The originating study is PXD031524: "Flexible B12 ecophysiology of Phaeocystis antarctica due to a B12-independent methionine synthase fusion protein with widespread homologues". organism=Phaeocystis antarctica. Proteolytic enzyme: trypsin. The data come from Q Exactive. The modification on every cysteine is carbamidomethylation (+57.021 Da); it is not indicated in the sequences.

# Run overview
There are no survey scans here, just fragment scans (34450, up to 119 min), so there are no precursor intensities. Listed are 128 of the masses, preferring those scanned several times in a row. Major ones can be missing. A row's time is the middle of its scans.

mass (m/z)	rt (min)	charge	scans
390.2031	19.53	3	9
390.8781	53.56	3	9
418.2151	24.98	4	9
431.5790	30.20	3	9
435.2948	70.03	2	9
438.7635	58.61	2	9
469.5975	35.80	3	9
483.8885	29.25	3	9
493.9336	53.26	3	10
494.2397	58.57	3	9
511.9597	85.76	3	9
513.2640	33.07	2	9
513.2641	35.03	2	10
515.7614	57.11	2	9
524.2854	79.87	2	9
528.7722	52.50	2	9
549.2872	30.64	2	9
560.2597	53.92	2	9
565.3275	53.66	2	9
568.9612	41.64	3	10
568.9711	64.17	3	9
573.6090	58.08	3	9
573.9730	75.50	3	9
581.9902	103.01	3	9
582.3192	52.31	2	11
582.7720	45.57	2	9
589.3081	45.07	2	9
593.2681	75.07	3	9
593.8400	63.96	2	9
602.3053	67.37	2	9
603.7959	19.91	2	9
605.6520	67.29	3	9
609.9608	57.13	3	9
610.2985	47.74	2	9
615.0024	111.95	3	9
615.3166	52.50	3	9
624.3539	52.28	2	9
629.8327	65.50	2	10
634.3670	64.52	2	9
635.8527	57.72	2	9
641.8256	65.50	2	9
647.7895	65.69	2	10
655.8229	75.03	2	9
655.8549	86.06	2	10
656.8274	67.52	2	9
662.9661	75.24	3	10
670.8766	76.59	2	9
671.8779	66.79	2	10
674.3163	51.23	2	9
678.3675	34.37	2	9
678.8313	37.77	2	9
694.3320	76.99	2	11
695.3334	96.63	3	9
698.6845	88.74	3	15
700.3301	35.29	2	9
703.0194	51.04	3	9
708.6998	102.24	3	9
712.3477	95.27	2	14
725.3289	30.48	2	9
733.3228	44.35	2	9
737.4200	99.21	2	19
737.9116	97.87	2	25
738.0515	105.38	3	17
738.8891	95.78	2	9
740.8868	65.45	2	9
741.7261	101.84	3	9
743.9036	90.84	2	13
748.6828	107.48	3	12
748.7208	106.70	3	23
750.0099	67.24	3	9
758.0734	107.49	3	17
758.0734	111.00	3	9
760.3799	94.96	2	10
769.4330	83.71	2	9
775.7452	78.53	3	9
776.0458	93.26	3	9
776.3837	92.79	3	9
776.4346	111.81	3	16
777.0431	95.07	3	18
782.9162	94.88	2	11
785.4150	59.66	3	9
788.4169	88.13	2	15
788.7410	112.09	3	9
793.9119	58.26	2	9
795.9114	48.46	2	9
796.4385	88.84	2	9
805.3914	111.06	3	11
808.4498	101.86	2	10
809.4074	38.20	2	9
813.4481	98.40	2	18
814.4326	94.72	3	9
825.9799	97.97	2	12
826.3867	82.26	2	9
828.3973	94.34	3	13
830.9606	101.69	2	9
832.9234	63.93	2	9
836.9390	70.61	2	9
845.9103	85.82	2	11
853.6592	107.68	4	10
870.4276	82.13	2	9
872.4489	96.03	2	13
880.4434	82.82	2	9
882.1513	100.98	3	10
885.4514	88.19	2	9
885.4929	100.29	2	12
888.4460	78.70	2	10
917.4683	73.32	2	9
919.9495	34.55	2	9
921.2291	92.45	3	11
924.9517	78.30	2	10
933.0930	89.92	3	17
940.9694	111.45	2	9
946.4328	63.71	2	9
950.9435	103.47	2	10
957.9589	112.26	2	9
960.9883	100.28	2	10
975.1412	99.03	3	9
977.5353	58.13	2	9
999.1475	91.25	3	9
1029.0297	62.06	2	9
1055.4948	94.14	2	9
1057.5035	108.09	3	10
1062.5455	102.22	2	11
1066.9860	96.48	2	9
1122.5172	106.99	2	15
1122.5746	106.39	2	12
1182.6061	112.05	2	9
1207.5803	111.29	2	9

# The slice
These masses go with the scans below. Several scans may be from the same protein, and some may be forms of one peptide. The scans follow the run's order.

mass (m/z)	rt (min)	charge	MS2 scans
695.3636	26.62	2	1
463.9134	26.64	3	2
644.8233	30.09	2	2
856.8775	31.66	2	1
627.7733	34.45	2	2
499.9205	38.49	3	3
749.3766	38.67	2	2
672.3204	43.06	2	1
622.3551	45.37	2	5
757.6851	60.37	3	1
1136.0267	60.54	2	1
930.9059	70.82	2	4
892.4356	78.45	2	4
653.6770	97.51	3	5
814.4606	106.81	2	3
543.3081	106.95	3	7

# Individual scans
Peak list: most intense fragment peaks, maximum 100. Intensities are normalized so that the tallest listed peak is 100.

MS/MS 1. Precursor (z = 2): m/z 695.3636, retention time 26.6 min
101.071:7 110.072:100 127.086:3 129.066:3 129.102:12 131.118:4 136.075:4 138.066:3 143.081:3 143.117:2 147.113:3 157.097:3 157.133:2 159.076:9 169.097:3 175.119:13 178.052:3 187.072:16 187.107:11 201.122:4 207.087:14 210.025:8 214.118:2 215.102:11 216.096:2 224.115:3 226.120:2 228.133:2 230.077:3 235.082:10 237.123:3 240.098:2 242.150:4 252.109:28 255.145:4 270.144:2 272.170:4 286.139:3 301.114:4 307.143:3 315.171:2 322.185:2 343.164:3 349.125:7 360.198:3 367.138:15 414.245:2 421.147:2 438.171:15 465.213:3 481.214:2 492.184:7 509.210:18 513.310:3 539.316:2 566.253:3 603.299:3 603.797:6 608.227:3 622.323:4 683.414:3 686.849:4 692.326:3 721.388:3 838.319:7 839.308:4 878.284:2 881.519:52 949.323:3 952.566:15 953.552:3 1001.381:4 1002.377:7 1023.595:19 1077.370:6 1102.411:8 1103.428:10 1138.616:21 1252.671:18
What each peak is: {"175.119": "y1 +R", "272.170": "y2 +P", "414.245": "y4 +AA", "513.310": "y5 +V", "683.414": "y7 +AV", "881.519": "y9 +PT", "952.566": "y10 +A", "1023.595": "y11 +A", "1138.616": "y12 +D", "1252.671": "y13 +N", "252.109": "b2 +HN", "367.138": "b3 +D", "438.171": "b4 +A", "509.210": "b5 +A", "255.145": "y2-NH3", "235.082": "b2-NH3", "349.125": "b3-H2O", "421.147": "b4-NH3", "492.184": "b5-NH3", "224.115": "a2", "481.214": "a5", "686.849": "prec-NH3^2", "143.081": "int. AA", "159.076": "int. DA-CO", "169.097": "int. AP", "187.072": "int. DA", "230.077": "int. ND", "242.150": "int. VAA", "270.144": "int. APT", "301.114": "int. NDA", "539.316": "int. PTAVVA", "110.072": "imm(H)"}
Putative peptide: HNDAAPTAVVAAPR
Match confidence: 0.99

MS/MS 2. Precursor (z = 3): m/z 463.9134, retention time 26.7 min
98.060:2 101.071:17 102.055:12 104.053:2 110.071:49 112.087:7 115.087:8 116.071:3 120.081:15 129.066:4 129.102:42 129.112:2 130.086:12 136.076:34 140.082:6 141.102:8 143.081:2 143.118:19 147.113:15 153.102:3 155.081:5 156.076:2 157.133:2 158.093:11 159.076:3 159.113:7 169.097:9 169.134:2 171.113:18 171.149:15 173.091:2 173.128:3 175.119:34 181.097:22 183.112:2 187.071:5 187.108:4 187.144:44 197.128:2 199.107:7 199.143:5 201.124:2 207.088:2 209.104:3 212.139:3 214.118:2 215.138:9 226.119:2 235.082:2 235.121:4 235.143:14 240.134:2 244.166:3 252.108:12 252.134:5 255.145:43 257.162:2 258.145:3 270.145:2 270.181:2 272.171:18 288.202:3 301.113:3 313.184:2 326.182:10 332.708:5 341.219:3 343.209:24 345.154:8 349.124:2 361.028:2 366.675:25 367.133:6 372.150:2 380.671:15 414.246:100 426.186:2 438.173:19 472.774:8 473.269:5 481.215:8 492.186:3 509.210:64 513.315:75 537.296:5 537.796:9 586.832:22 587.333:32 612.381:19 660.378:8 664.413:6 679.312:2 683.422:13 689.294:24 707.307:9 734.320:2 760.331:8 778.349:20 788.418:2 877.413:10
The same neutral mass as scan 1, in a different charge state and at about the same time. Recurring here: that scan's b3, b4, b5, y1, y2, y4, y5 and y7.
What each peak is: {"175.119": "y1 +R", "272.171": "y2 +P", "343.209": "y3 +A", "414.246": "y4 +A", "513.315": "y5 +V", "257.162": "y5^2", "612.381": "y6 +V", "683.422": "y7 +A", "252.108": "b2 +HN", "367.133": "b3 +D", "438.173": "b4 +A", "509.210": "b5 +A", "707.307": "b7 +PT", "778.349": "b8 +A", "877.413": "b9 +V", "158.093": "y1-NH3", "255.145": "y2-NH3", "326.182": "y3-NH3", "235.082": "b2-NH3", "349.124": "b3-H2O", "492.186": "b5-NH3", "689.294": "b7-H2O", "345.154": "b7-H2O^2", "760.331": "b8-H2O", "380.671": "b8-H2O^2", "481.215": "a5", "679.312": "a7", "115.087": "int. AA-CO", "141.102": "int. AP-CO", "143.081": "int. AA", "143.118": "int. AV-CO", "155.081": "int. TA-H2O", "159.076": "int. DA-CO", "169.097": "int. AP", "171.113": "int. AV", "171.149": "int. VV-CO", "173.091": "int. TA", "181.097": "int. PT-H2O", "187.071": "int. DA", "199.107": "int. PT", "199.143": "int. VV", "240.134": "int. AAP", "252.134": "int. APT-H2O", "270.145": "int. APT", "270.181": "int. AVV", "301.113": "int. NDA", "341.219": "int. AVVA", "372.150": "int. NDAA", "110.071": "imm(H)", "112.087": "imm(R-NH3)", "129.112": "imm(R)"}
Putative peptide: HNDAAPTAVVAAPR
Match confidence: 0.99

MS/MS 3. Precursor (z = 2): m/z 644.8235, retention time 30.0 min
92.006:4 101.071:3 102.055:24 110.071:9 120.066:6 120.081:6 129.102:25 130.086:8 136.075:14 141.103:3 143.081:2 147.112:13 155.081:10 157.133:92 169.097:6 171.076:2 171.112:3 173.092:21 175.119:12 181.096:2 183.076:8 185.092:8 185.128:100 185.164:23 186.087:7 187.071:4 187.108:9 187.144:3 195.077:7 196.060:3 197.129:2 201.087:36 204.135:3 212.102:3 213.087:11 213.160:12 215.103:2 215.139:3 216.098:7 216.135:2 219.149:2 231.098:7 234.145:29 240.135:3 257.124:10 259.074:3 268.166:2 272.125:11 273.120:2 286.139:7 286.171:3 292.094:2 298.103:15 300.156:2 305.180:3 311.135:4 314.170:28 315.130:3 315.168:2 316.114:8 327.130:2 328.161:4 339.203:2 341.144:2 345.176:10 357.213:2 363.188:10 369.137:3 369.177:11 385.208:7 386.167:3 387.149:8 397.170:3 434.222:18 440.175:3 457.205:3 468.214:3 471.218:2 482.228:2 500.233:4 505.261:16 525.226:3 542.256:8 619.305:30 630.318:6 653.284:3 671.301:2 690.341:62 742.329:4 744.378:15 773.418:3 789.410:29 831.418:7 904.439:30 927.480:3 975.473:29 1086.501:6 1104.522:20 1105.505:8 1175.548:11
What each peak is: {"147.112": "y1 +K", "234.145": "y2 +S", "363.188": "y3 +E", "434.222": "y4 +A", "505.261": "y5 +A", "619.305": "y6 +N", "690.341": "y7 +A", "789.410": "y8 +V", "904.439": "y9 +D", "975.473": "y10 +A", "1104.522": "y11 +E", "1175.548": "y12 +A", "185.128": "b2 +LA", "314.170": "b3 +E", "385.208": "b4 +A", "500.233": "b5 +D", "129.102": "y1-H2O", "130.086": "y1-NH3", "216.135": "y2-H2O", "345.176": "y3-H2O", "1086.501": "y11-H2O", "482.228": "b5-H2O", "157.133": "a2", "357.213": "a4", "143.081": "int. AA", "171.112": "int. VA", "173.092": "int. AE-CO", "183.076": "int. AE-H2O", "186.087": "int. AN", "187.071": "int. AD", "187.108": "int. DV-CO", "201.087": "int. AE", "215.103": "int. DV", "257.124": "int. ANA", "272.125": "int. AEA", "286.139": "int. ADV", "298.103": "int. EAD-H2O", "316.114": "int. EAD", "328.161": "int. ANAA", "386.167": "int. NAAE", "387.149": "int. AEAD", "102.055": "imm(E)"}
Putative peptide: LAEADVANAAESK
Match confidence: 0.99

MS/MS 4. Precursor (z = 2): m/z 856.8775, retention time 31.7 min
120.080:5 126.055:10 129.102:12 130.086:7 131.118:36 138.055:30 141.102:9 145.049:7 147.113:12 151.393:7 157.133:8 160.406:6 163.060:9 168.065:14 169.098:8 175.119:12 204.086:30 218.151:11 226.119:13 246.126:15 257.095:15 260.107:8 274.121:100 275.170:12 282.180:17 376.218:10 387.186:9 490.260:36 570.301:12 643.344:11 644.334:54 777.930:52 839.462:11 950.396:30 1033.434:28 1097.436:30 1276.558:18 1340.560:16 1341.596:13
What each peak is: {"147.113": "y1 +K", "218.151": "y2 +A", "275.170": "y3 +G", "376.218": "y4 +T", "490.260": "y5 +N", "950.396": "y9", "1097.436": "y10 +M[+15.9949]", "1340.560": "y13 +GSV", "274.121": "b2 +LC", "129.102": "y1-H2O", "130.086": "y1-NH3", "1033.434": "y10-CH4SO", "1276.558": "y13-CH4SO", "246.126": "a2"}
Putative peptide: LCVGSVM[+15.9949]NCADNTGAK
Match confidence: 0.99

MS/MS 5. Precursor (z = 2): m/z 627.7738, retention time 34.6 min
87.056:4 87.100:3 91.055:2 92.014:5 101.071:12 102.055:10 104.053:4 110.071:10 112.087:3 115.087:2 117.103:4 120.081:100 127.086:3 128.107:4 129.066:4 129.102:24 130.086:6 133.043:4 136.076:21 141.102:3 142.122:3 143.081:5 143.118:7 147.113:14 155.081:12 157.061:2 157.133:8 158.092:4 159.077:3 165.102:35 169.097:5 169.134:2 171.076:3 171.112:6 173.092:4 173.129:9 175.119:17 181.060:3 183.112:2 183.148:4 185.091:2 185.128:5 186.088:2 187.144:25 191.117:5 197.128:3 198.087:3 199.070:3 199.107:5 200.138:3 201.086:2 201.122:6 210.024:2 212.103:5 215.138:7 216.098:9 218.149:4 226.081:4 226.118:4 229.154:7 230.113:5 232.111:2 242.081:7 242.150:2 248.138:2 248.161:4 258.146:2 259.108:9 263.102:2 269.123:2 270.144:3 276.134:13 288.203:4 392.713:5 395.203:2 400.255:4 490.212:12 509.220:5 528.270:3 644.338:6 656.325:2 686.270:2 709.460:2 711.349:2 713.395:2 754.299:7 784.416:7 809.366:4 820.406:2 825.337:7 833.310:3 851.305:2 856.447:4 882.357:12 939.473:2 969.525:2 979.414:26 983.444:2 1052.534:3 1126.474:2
What each peak is: {"147.113": "y1 +K", "218.149": "y2 +A", "509.220": "y4 +CM", "754.299": "y7 +GGM", "825.337": "y8 +A", "882.357": "y9 +G", "979.414": "y10 +P", "490.212": "y10^2", "276.134": "b2 +FQ", "129.102": "y1-H2O", "130.086": "y1-NH3", "200.138": "y2-H2O", "201.122": "y2-NH3", "259.108": "b2-NH3", "248.138": "a2", "186.088": "int. GAG", "226.118": "int. PGA", "101.071": "imm(Q)", "104.053": "imm(M)", "120.081": "imm(F)", "133.043": "imm(C(cam))"}
Putative peptide: FQPGAGGMCMAK
Match confidence: 0.99

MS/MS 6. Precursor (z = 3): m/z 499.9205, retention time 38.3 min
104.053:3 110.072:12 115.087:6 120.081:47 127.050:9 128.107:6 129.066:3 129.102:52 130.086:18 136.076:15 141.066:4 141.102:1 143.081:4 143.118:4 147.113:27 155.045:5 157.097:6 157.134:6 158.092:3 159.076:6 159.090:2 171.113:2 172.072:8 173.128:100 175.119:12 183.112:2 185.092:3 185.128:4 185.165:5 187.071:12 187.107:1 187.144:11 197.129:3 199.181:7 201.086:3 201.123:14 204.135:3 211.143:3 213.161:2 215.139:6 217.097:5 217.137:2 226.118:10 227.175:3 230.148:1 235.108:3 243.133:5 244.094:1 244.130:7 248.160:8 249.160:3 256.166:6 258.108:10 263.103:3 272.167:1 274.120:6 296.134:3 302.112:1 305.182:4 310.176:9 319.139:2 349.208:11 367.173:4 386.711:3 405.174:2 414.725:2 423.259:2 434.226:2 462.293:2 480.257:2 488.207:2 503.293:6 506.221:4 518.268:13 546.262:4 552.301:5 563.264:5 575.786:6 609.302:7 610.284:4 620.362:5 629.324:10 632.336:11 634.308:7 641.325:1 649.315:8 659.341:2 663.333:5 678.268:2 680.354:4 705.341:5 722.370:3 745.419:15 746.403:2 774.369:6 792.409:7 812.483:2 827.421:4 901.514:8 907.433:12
What each peak is: {"147.113": "y1 +K", "305.182": "y3 +SA", "434.226": "y4 +E", "563.264": "y5 +E", "634.308": "y6 +A", "705.341": "y7 +A", "159.076": "b2 +SA", "296.134": "b3 +H", "367.173": "b4 +A", "480.257": "b5 +L", "609.302": "b6 +E", "129.102": "y1-H2O", "130.086": "y1-NH3", "201.123": "y2-NH3", "141.066": "b2-H2O", "110.072": "imm(H)"}
Putative peptide: SAHALELAAAEESAK
Match confidence: 0.90

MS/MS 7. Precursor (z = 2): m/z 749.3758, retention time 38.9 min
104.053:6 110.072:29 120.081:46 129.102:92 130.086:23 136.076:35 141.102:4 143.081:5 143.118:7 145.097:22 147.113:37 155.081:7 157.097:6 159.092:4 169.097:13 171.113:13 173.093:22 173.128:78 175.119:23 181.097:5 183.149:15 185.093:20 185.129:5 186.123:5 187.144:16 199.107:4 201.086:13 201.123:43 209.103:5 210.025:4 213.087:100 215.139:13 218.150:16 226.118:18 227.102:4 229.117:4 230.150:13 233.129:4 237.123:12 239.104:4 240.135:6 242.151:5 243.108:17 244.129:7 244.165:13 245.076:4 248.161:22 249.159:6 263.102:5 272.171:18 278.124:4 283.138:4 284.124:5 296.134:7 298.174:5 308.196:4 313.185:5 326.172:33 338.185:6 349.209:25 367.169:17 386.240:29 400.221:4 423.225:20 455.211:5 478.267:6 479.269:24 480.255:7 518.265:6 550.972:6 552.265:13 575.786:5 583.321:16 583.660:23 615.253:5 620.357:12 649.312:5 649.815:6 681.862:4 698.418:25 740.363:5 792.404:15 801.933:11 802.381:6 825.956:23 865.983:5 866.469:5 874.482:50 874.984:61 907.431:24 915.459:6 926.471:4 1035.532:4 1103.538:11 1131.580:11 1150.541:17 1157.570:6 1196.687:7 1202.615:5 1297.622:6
Same neutral mass as scan 6, at another charge. Shared peaks include that scan's b3, b4, b5 and y1.
What each peak is: {"147.113": "y1 +K", "218.150": "y2 +A", "1131.580": "y11", "1202.615": "y12 +A", "296.134": "b3 +SAH", "367.169": "b4 +A", "480.255": "b5 +L", "129.102": "y1-H2O", "130.086": "y1-NH3", "201.123": "y2-NH3", "278.124": "b3-H2O", "740.363": "prec-H2O^2", "110.072": "imm(H)"}
Putative peptide: SAHALELAAAEESAK
Match confidence: 0.90

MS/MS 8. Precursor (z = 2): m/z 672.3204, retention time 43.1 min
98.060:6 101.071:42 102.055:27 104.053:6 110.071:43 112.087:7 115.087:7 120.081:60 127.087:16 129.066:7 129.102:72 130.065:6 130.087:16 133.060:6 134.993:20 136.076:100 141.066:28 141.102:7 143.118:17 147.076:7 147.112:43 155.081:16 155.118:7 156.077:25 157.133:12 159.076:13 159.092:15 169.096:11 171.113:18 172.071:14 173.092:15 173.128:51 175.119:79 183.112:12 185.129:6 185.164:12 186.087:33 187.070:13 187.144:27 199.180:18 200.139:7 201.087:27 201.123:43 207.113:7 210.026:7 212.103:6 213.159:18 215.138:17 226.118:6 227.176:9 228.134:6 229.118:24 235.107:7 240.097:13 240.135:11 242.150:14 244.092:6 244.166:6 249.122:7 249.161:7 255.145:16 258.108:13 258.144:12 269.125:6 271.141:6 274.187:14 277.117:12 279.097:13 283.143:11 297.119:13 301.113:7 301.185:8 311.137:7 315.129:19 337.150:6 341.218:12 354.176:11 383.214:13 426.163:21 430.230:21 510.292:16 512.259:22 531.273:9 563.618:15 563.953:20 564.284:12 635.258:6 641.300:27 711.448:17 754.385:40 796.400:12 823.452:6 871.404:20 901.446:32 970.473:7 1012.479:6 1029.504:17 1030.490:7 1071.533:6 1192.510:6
What each peak is: {"175.119": "y1 +R", "383.214": "y3 +AH", "512.259": "y4 +E", "641.300": "y5 +E", "754.385": "y6 +L", "901.446": "y7 +F", "1029.504": "y8 +Q", "186.087": "b3 +GGA", "315.129": "b4 +E", "1012.479": "y8-NH3", "297.119": "b4-H2O", "426.163": "b5-NH3", "240.097": "int. GAE-H2O", "258.108": "int. GAE", "101.071": "imm(Q)", "102.055": "imm(E)", "110.071": "imm(H)", "112.087": "imm(R-NH3)", "120.081": "imm(F)"}
Putative peptide: GGAEQFLEEAHR
Match confidence: 0.99

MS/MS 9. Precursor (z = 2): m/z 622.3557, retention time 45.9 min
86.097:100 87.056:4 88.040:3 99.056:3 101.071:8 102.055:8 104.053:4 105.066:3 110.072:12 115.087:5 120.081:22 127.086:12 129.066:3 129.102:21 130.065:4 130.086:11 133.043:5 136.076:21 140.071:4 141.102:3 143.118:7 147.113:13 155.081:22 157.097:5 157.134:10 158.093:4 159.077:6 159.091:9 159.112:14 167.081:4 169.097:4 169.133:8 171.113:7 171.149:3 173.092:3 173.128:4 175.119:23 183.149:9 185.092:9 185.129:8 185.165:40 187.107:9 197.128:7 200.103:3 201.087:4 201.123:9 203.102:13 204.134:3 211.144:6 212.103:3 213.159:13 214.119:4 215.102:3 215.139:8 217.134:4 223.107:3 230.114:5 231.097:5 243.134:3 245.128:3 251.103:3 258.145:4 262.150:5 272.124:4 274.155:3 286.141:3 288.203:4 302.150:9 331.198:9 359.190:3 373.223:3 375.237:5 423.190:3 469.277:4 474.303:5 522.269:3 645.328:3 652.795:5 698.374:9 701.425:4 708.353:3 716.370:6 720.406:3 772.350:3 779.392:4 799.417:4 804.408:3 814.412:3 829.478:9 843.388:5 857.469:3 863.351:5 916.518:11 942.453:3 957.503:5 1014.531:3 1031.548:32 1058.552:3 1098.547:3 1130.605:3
What each peak is: {"175.119": "y1 +R", "262.150": "y2 +S", "375.237": "y3 +L", "474.303": "y4 +V", "701.425": "y6 +NI", "829.478": "y8 +GA", "916.518": "y9 +S", "1031.548": "y10 +D", "1130.605": "y11 +V", "213.159": "b2 +IV", "158.093": "y1-NH3", "245.128": "y2-NH3", "1014.531": "y10-NH3", "185.165": "a2", "86.097": "imm(L/I)", "87.056": "imm(N)", "88.040": "imm(D)"}
Putative peptide: IVDSGANIVLSR
Match confidence: 0.99

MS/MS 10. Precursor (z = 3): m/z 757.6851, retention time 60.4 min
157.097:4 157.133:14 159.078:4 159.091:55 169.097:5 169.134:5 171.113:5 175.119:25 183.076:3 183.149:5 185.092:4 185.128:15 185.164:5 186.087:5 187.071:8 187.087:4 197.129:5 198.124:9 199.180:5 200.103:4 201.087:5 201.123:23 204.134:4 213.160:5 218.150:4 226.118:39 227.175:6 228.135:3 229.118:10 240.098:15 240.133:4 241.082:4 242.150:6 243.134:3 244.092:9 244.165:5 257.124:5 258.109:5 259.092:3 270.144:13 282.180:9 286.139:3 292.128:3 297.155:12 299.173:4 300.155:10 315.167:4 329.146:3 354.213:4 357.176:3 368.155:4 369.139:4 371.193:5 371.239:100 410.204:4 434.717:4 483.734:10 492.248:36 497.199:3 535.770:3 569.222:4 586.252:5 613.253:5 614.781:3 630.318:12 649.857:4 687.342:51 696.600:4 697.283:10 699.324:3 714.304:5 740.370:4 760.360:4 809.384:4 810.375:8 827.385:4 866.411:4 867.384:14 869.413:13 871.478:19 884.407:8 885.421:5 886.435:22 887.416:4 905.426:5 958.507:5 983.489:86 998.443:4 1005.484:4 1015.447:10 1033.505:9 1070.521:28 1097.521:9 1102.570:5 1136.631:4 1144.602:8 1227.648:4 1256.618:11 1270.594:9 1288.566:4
What each peak is: {"175.119": "y1 +R", "371.239": "y3 +PV", "630.318": "y6 +GSD", "687.342": "y7 +G", "886.435": "y9 +QA", "983.489": "y10 +P", "492.248": "y10^2", "1070.521": "y11 +S", "535.770": "y11^2", "200.103": "b2 +QA", "329.146": "b3 +E", "586.252": "b5 +EQ", "714.304": "b6 +Q", "827.385": "b7 +L", "884.407": "b8 +G", "1015.447": "b9 +M", "1288.566": "b11 +WS", "354.213": "y3-NH3", "740.370": "y8-H2O", "869.413": "y9-NH3", "434.717": "y9-H2O^2", "483.734": "y10-NH3^2", "183.076": "b2-NH3", "569.222": "b5-NH3", "697.283": "b6-NH3", "809.384": "b7-H2O", "867.384": "b8-NH3", "157.097": "int. SP-CO", "169.134": "int. PV-CO", "171.113": "int. LG", "185.092": "int. SP", "186.087": "int. AGG", "197.129": "int. PV", "198.124": "int. PQ-CO", "201.087": "int. AE", "226.118": "int. PQ", "240.098": "int. EQ-H2O", "241.082": "int. EE-H2O", "242.150": "int. QL", "257.124": "int. QQ", "258.109": "int. EQ", "259.092": "int. EE", "297.155": "int. PQA", "299.173": "int. QLG", "159.091": "imm(W)"}
Putative peptide: QAEEQQLGMWSPQAGGSDPVR
Match confidence: 0.99

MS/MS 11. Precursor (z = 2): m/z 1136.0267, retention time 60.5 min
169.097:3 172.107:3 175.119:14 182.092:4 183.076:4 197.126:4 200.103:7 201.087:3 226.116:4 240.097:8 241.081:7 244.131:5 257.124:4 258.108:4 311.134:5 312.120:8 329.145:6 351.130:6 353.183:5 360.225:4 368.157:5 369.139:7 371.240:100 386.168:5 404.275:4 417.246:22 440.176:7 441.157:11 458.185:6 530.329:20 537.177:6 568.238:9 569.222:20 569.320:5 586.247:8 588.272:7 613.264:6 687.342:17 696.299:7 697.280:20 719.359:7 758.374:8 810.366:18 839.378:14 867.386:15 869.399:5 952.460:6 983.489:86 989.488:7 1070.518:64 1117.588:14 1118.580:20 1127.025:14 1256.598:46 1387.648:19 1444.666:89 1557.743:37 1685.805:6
The same neutral mass as scan 10, at another charge and at about the same time. Shared peaks include scan 10's b2, b3, b5, y1, y3, y7, y10 and y11.
What each peak is: {"175.119": "y1 +R", "371.240": "y3 +PV", "687.342": "y7", "758.374": "y8 +A", "983.489": "y10 +PQ", "1070.518": "y11 +S", "1256.598": "y12 +W", "1387.648": "y13 +M", "1444.666": "y14 +G", "1557.743": "y15 +L", "1685.805": "y16 +Q", "200.103": "b2 +QA", "329.145": "b3 +E", "458.185": "b4 +E", "586.247": "b5 +Q", "182.092": "b2-H2O", "183.076": "b2-NH3", "311.134": "b3-H2O", "312.120": "b3-NH3", "440.176": "b4-H2O", "441.157": "b4-NH3", "568.238": "b5-H2O", "569.222": "b5-NH3", "696.299": "b6-H2O", "697.280": "b6-NH3", "810.366": "b7-NH3", "867.386": "b8-NH3", "172.107": "a2", "1127.025": "prec-H2O^2", "201.087": "int. AE", "226.116": "int. PQ", "240.097": "int. EQ-H2O", "257.124": "int. QQ", "258.108": "int. EQ", "368.157": "int. EQQ-H2O", "386.168": "int. EQQ"}
Putative peptide: QAEEQQLGMWSPQAGGSDPVR
Match confidence: 0.99

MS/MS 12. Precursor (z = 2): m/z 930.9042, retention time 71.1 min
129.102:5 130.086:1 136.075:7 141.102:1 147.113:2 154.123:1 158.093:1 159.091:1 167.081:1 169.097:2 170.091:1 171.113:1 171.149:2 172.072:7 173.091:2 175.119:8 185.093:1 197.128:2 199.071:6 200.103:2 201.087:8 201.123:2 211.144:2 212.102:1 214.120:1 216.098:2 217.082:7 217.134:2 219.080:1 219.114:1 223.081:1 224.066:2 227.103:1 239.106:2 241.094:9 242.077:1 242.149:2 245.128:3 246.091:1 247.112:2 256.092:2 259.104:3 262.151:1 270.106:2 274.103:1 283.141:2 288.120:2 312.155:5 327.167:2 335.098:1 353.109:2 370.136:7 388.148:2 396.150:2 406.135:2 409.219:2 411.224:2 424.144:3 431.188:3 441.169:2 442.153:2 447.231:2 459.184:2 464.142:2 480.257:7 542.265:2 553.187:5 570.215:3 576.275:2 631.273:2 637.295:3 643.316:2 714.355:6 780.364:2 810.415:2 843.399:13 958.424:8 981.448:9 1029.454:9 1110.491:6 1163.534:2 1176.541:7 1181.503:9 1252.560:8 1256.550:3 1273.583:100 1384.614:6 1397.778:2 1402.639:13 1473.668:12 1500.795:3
What each peak is: {"175.119": "y1 +R", "262.151": "y2 +S", "409.219": "y3 +F", "480.257": "y4 +A", "643.316": "y5 +Y", "714.355": "y6 +A", "843.399": "y7 +E", "958.424": "y8 +D", "1029.454": "y9 +A", "1176.541": "y10 +F", "1273.583": "y11 +P", "637.295": "y11^2", "1402.639": "y12 +E", "1473.668": "y13 +A", "172.072": "b2 +NG", "259.104": "b3 +S", "388.148": "b4 +E", "459.184": "b5 +A", "158.093": "y1-NH3", "245.128": "y2-NH3", "1256.550": "y11-NH3", "1384.614": "y12-H2O", "241.094": "b3-H2O", "242.077": "b3-NH3", "370.136": "b4-H2O", "441.169": "b5-H2O", "442.153": "b5-NH3", "570.215": "b6-H2O", "431.188": "a5", "173.091": "int. EA-CO", "199.071": "int. SE-H2O", "201.087": "int. EA", "217.082": "int. SE", "219.114": "int. FA", "227.103": "int. EP", "256.092": "int. GSE-H2O", "270.106": "int. SEA-H2O", "274.103": "int. GSE", "288.120": "int. SEA", "631.273": "int. PFADEA", "136.075": "imm(Y)"}
Putative peptide: NGSEAEPFADEAYAFSR
Match confidence: 0.99

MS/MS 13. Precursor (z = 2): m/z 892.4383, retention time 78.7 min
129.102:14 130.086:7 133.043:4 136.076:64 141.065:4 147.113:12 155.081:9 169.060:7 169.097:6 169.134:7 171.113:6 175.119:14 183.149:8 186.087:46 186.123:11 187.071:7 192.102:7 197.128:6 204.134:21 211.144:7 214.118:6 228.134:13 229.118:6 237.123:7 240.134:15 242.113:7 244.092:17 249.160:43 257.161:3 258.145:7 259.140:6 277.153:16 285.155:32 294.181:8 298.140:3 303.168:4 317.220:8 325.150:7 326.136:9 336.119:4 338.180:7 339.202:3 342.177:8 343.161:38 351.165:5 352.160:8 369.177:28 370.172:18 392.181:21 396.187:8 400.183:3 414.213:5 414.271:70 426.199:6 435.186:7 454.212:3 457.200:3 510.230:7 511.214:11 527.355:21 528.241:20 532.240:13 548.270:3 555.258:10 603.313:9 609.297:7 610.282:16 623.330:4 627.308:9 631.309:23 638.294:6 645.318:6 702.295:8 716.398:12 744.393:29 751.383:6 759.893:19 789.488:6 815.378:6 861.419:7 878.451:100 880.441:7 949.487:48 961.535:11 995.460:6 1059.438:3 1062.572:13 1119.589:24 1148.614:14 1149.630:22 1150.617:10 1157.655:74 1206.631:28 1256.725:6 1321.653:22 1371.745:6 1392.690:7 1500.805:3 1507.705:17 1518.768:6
What each peak is: no ion series assigned
Putative peptide: unassigned

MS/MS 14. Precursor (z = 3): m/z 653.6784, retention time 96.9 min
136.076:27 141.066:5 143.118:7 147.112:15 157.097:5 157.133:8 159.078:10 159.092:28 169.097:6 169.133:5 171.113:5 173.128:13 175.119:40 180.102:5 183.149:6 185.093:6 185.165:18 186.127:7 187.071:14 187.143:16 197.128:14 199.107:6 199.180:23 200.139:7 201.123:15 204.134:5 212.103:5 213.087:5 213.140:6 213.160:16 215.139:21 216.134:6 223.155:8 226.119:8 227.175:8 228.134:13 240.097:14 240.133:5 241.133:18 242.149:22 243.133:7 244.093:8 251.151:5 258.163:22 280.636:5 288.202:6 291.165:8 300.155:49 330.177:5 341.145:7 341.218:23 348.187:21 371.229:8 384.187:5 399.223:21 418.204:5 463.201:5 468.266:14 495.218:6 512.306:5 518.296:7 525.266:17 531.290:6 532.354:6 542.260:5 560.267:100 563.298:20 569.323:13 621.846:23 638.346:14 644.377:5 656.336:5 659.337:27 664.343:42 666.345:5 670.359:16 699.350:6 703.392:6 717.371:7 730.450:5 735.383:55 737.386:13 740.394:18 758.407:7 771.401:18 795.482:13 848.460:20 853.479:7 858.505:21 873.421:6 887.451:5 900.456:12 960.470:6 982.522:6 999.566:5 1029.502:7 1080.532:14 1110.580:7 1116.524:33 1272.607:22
What each peak is: {"175.119": "y1 +R", "288.202": "y2 +L", "563.298": "y5 +GSM", "664.343": "y6 +T", "735.383": "y7 +A", "848.460": "y8 +I", "216.134": "b2 +SK", "157.097": "b3^2 +P", "740.394": "b7", "853.479": "b8 +I", "982.522": "b9 +E", "1110.580": "b10 +Q", "717.371": "y7-H2O", "199.107": "b2-NH3"}
Putative peptide: SKPQDAIIEQIATGSMLR isolated at M+1
Match confidence: 0.50
Alternatives: SKPQDAIIEQ[+0.9840]IATGSMLR, 0.40

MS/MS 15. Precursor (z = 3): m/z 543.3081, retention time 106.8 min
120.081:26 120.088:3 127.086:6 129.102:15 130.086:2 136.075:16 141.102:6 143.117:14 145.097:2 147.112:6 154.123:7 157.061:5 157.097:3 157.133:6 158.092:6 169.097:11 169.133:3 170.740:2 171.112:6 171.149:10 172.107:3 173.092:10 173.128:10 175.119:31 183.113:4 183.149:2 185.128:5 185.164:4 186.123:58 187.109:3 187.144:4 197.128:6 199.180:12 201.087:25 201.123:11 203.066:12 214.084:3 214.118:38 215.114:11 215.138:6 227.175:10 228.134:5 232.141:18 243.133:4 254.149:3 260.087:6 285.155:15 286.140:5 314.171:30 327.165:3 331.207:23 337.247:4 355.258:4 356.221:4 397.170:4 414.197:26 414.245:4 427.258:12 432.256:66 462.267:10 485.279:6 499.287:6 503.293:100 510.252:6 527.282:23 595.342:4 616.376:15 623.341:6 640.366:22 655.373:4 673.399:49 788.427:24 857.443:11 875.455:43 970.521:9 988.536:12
What each peak is: {"175.119": "y1 +R", "232.141": "y2 +G", "331.207": "y3 +V", "432.256": "y4 +T", "503.293": "y5 +A", "616.376": "y6 +L", "673.399": "y7 +G", "788.427": "y8 +D", "875.455": "y9 +S", "988.536": "y10 +I", "214.118": "b2 +NV", "285.155": "b3 +A", "414.197": "b4 +E", "527.282": "b5 +L", "640.366": "b6 +L", "158.092": "y1-NH3", "215.114": "y2-NH3", "414.245": "y4-H2O", "485.279": "y5-H2O", "857.443": "y9-H2O", "970.521": "y10-H2O", "397.170": "b4-NH3", "510.252": "b5-NH3", "623.341": "b6-NH3", "186.123": "a2", "499.287": "a5", "129.102": "int. VG-CO", "143.117": "int. VA-CO", "145.097": "int. AT-CO", "157.097": "int. VG", "157.133": "int. LA-CO", "171.112": "int. VA", "173.092": "int. AT", "173.128": "int. IS-CO", "183.113": "int. IS-H2O", "185.128": "int. LA", "199.180": "int. LL-CO", "201.087": "int. AE", "201.123": "int. IS", "203.066": "int. SD", "215.138": "int. EL-CO", "227.175": "int. LL", "243.133": "int. EL", "260.087": "int. SDG", "286.140": "int. DGL", "314.171": "int. AEL", "427.258": "int. AELL"}
Putative peptide: NVAELLISDGLATVGR
Match confidence: 0.99

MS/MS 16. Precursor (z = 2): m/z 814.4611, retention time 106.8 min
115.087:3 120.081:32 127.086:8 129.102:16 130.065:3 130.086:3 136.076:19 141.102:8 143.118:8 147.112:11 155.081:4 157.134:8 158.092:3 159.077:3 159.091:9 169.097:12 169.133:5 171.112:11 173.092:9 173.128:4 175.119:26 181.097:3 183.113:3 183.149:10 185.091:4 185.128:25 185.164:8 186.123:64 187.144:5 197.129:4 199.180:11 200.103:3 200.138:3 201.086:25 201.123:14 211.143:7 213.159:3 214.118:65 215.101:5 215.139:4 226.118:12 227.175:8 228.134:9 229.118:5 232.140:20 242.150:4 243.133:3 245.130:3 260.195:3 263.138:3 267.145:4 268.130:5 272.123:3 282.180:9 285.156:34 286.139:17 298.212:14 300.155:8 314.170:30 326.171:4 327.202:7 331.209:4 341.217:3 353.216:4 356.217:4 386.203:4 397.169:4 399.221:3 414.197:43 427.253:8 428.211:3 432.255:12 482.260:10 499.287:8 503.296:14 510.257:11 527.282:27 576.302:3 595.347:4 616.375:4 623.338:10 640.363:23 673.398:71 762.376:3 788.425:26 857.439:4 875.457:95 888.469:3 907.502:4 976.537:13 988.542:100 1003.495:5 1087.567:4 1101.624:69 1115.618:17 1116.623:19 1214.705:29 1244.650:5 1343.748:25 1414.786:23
The same neutral mass as scan 15, in a different charge state and at about the same time. Recurring here: scan 15's y3, y4, y5, y6, y7, y8, y9 and y10.
What each peak is: {"175.119": "y1 +R", "232.140": "y2 +G", "331.209": "y3 +V", "432.255": "y4 +T", "503.296": "y5 +A", "616.375": "y6 +L", "673.398": "y7 +G", "788.425": "y8 +D", "875.457": "y9 +S", "988.542": "y10 +I", "1101.624": "y11 +L", "1214.705": "y12 +L", "1343.748": "y13 +E", "1414.786": "y14 +A", "214.118": "b2 +NV", "285.156": "b3 +A", "414.197": "b4 +E", "527.282": "b5 +L", "640.363": "b6 +L", "158.092": "y1-NH3", "386.203": "y8-NH3^2", "857.439": "y9-H2O", "267.145": "b3-H2O", "268.130": "b3-NH3", "397.169": "b4-NH3", "510.257": "b5-NH3", "623.338": "b6-NH3", "186.123": "a2", "499.287": "a5", "143.118": "int. VA-CO", "155.081": "int. AT-H2O", "157.134": "int. LA-CO", "171.112": "int. VA", "173.092": "int. AT", "173.128": "int. IS-CO", "183.113": "int. IS-H2O", "185.128": "int. LA", "199.180": "int. LL-CO", "201.086": "int. AE", "201.123": "int. IS", "215.139": "int. EL-CO", "227.175": "int. LL", "242.150": "int. GLA", "243.133": "int. EL", "286.139": "int. DGL", "300.155": "int. VAE", "314.170": "int. AEL", "356.217": "int. ELL", "427.253": "int. AELL"}
Putative peptide: NVAELLISDGLATVGR
Match confidence: 0.90

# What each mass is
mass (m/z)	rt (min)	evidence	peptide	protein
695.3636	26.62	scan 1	HNDAAPTAVVAAPR	Protein xylosyltransferase (A0A7S0NES4)
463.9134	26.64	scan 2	HNDAAPTAVVAAPR	Protein xylosyltransferase (A0A7S0NES4)
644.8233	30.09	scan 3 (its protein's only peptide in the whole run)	LAEADVANAAESK	Sugar phosphate transporter domain-containing protein (A0A7S0HH79) (rests on one peptide)
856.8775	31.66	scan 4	LCVGSVM[+15.9949]NCADNTGAK	60S ribosomal protein L23 (A0A7S0I4L7)
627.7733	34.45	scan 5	FQPGAGGMCMAK	Uncharacterized protein (A0A7S0HCE2)
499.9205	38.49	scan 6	SAHALELAAAEESAK	Uncharacterized protein (A0A7S0HCE2)
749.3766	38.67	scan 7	SAHALELAAAEESAK	Uncharacterized protein (A0A7S0HCE2)
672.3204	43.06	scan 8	GGAEQFLEEAHR	T-complex protein 1 subunit eta (A0A7S0EGC6)
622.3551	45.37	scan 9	IVDSGANIVLSR	T-complex protein 1 subunit eta (A0A7S0EGC6)
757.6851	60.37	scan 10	QAEEQQLGMWSPQAGGSDPVR	Uncharacterized protein (A0A7S0HCE2)
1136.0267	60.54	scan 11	QAEEQQLGMWSPQAGGSDPVR	Uncharacterized protein (A0A7S0HCE2)
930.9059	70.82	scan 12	NGSEAEPFADEAYAFSR	Uncharacterized protein (A0A7S0HCE2)
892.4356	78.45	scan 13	not assigned	-
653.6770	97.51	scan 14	SKPQDAIIEQIATGSMLR isolated at M+1 (uncertain)	Uncharacterized protein (A0A7S0HCE2)
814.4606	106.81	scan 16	NVAELLISDGLATVGR	Uncharacterized protein (A0A7S0HCE2)
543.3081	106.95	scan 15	NVAELLISDGLATVGR	Uncharacterized protein (A0A7S0HCE2)

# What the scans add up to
- Scans 5, 6, 7, 10, 11, 12, 14, 15 and 16: 6 peptides of Uncharacterized protein (PANT1444_LOCUS1369, A0A7S0HCE2). These scans cover residues 46-66, 85-102, 341-356, 459-475, 528-542 and 630-641 of its 806 residues.
- Scans 8 and 9: 2 peptides of T-complex protein 1 subunit eta (PANT1444_LOCUS7089, A0A7S0EGC6). These scans cover residues 307-318 and 402-413 of its 587 residues.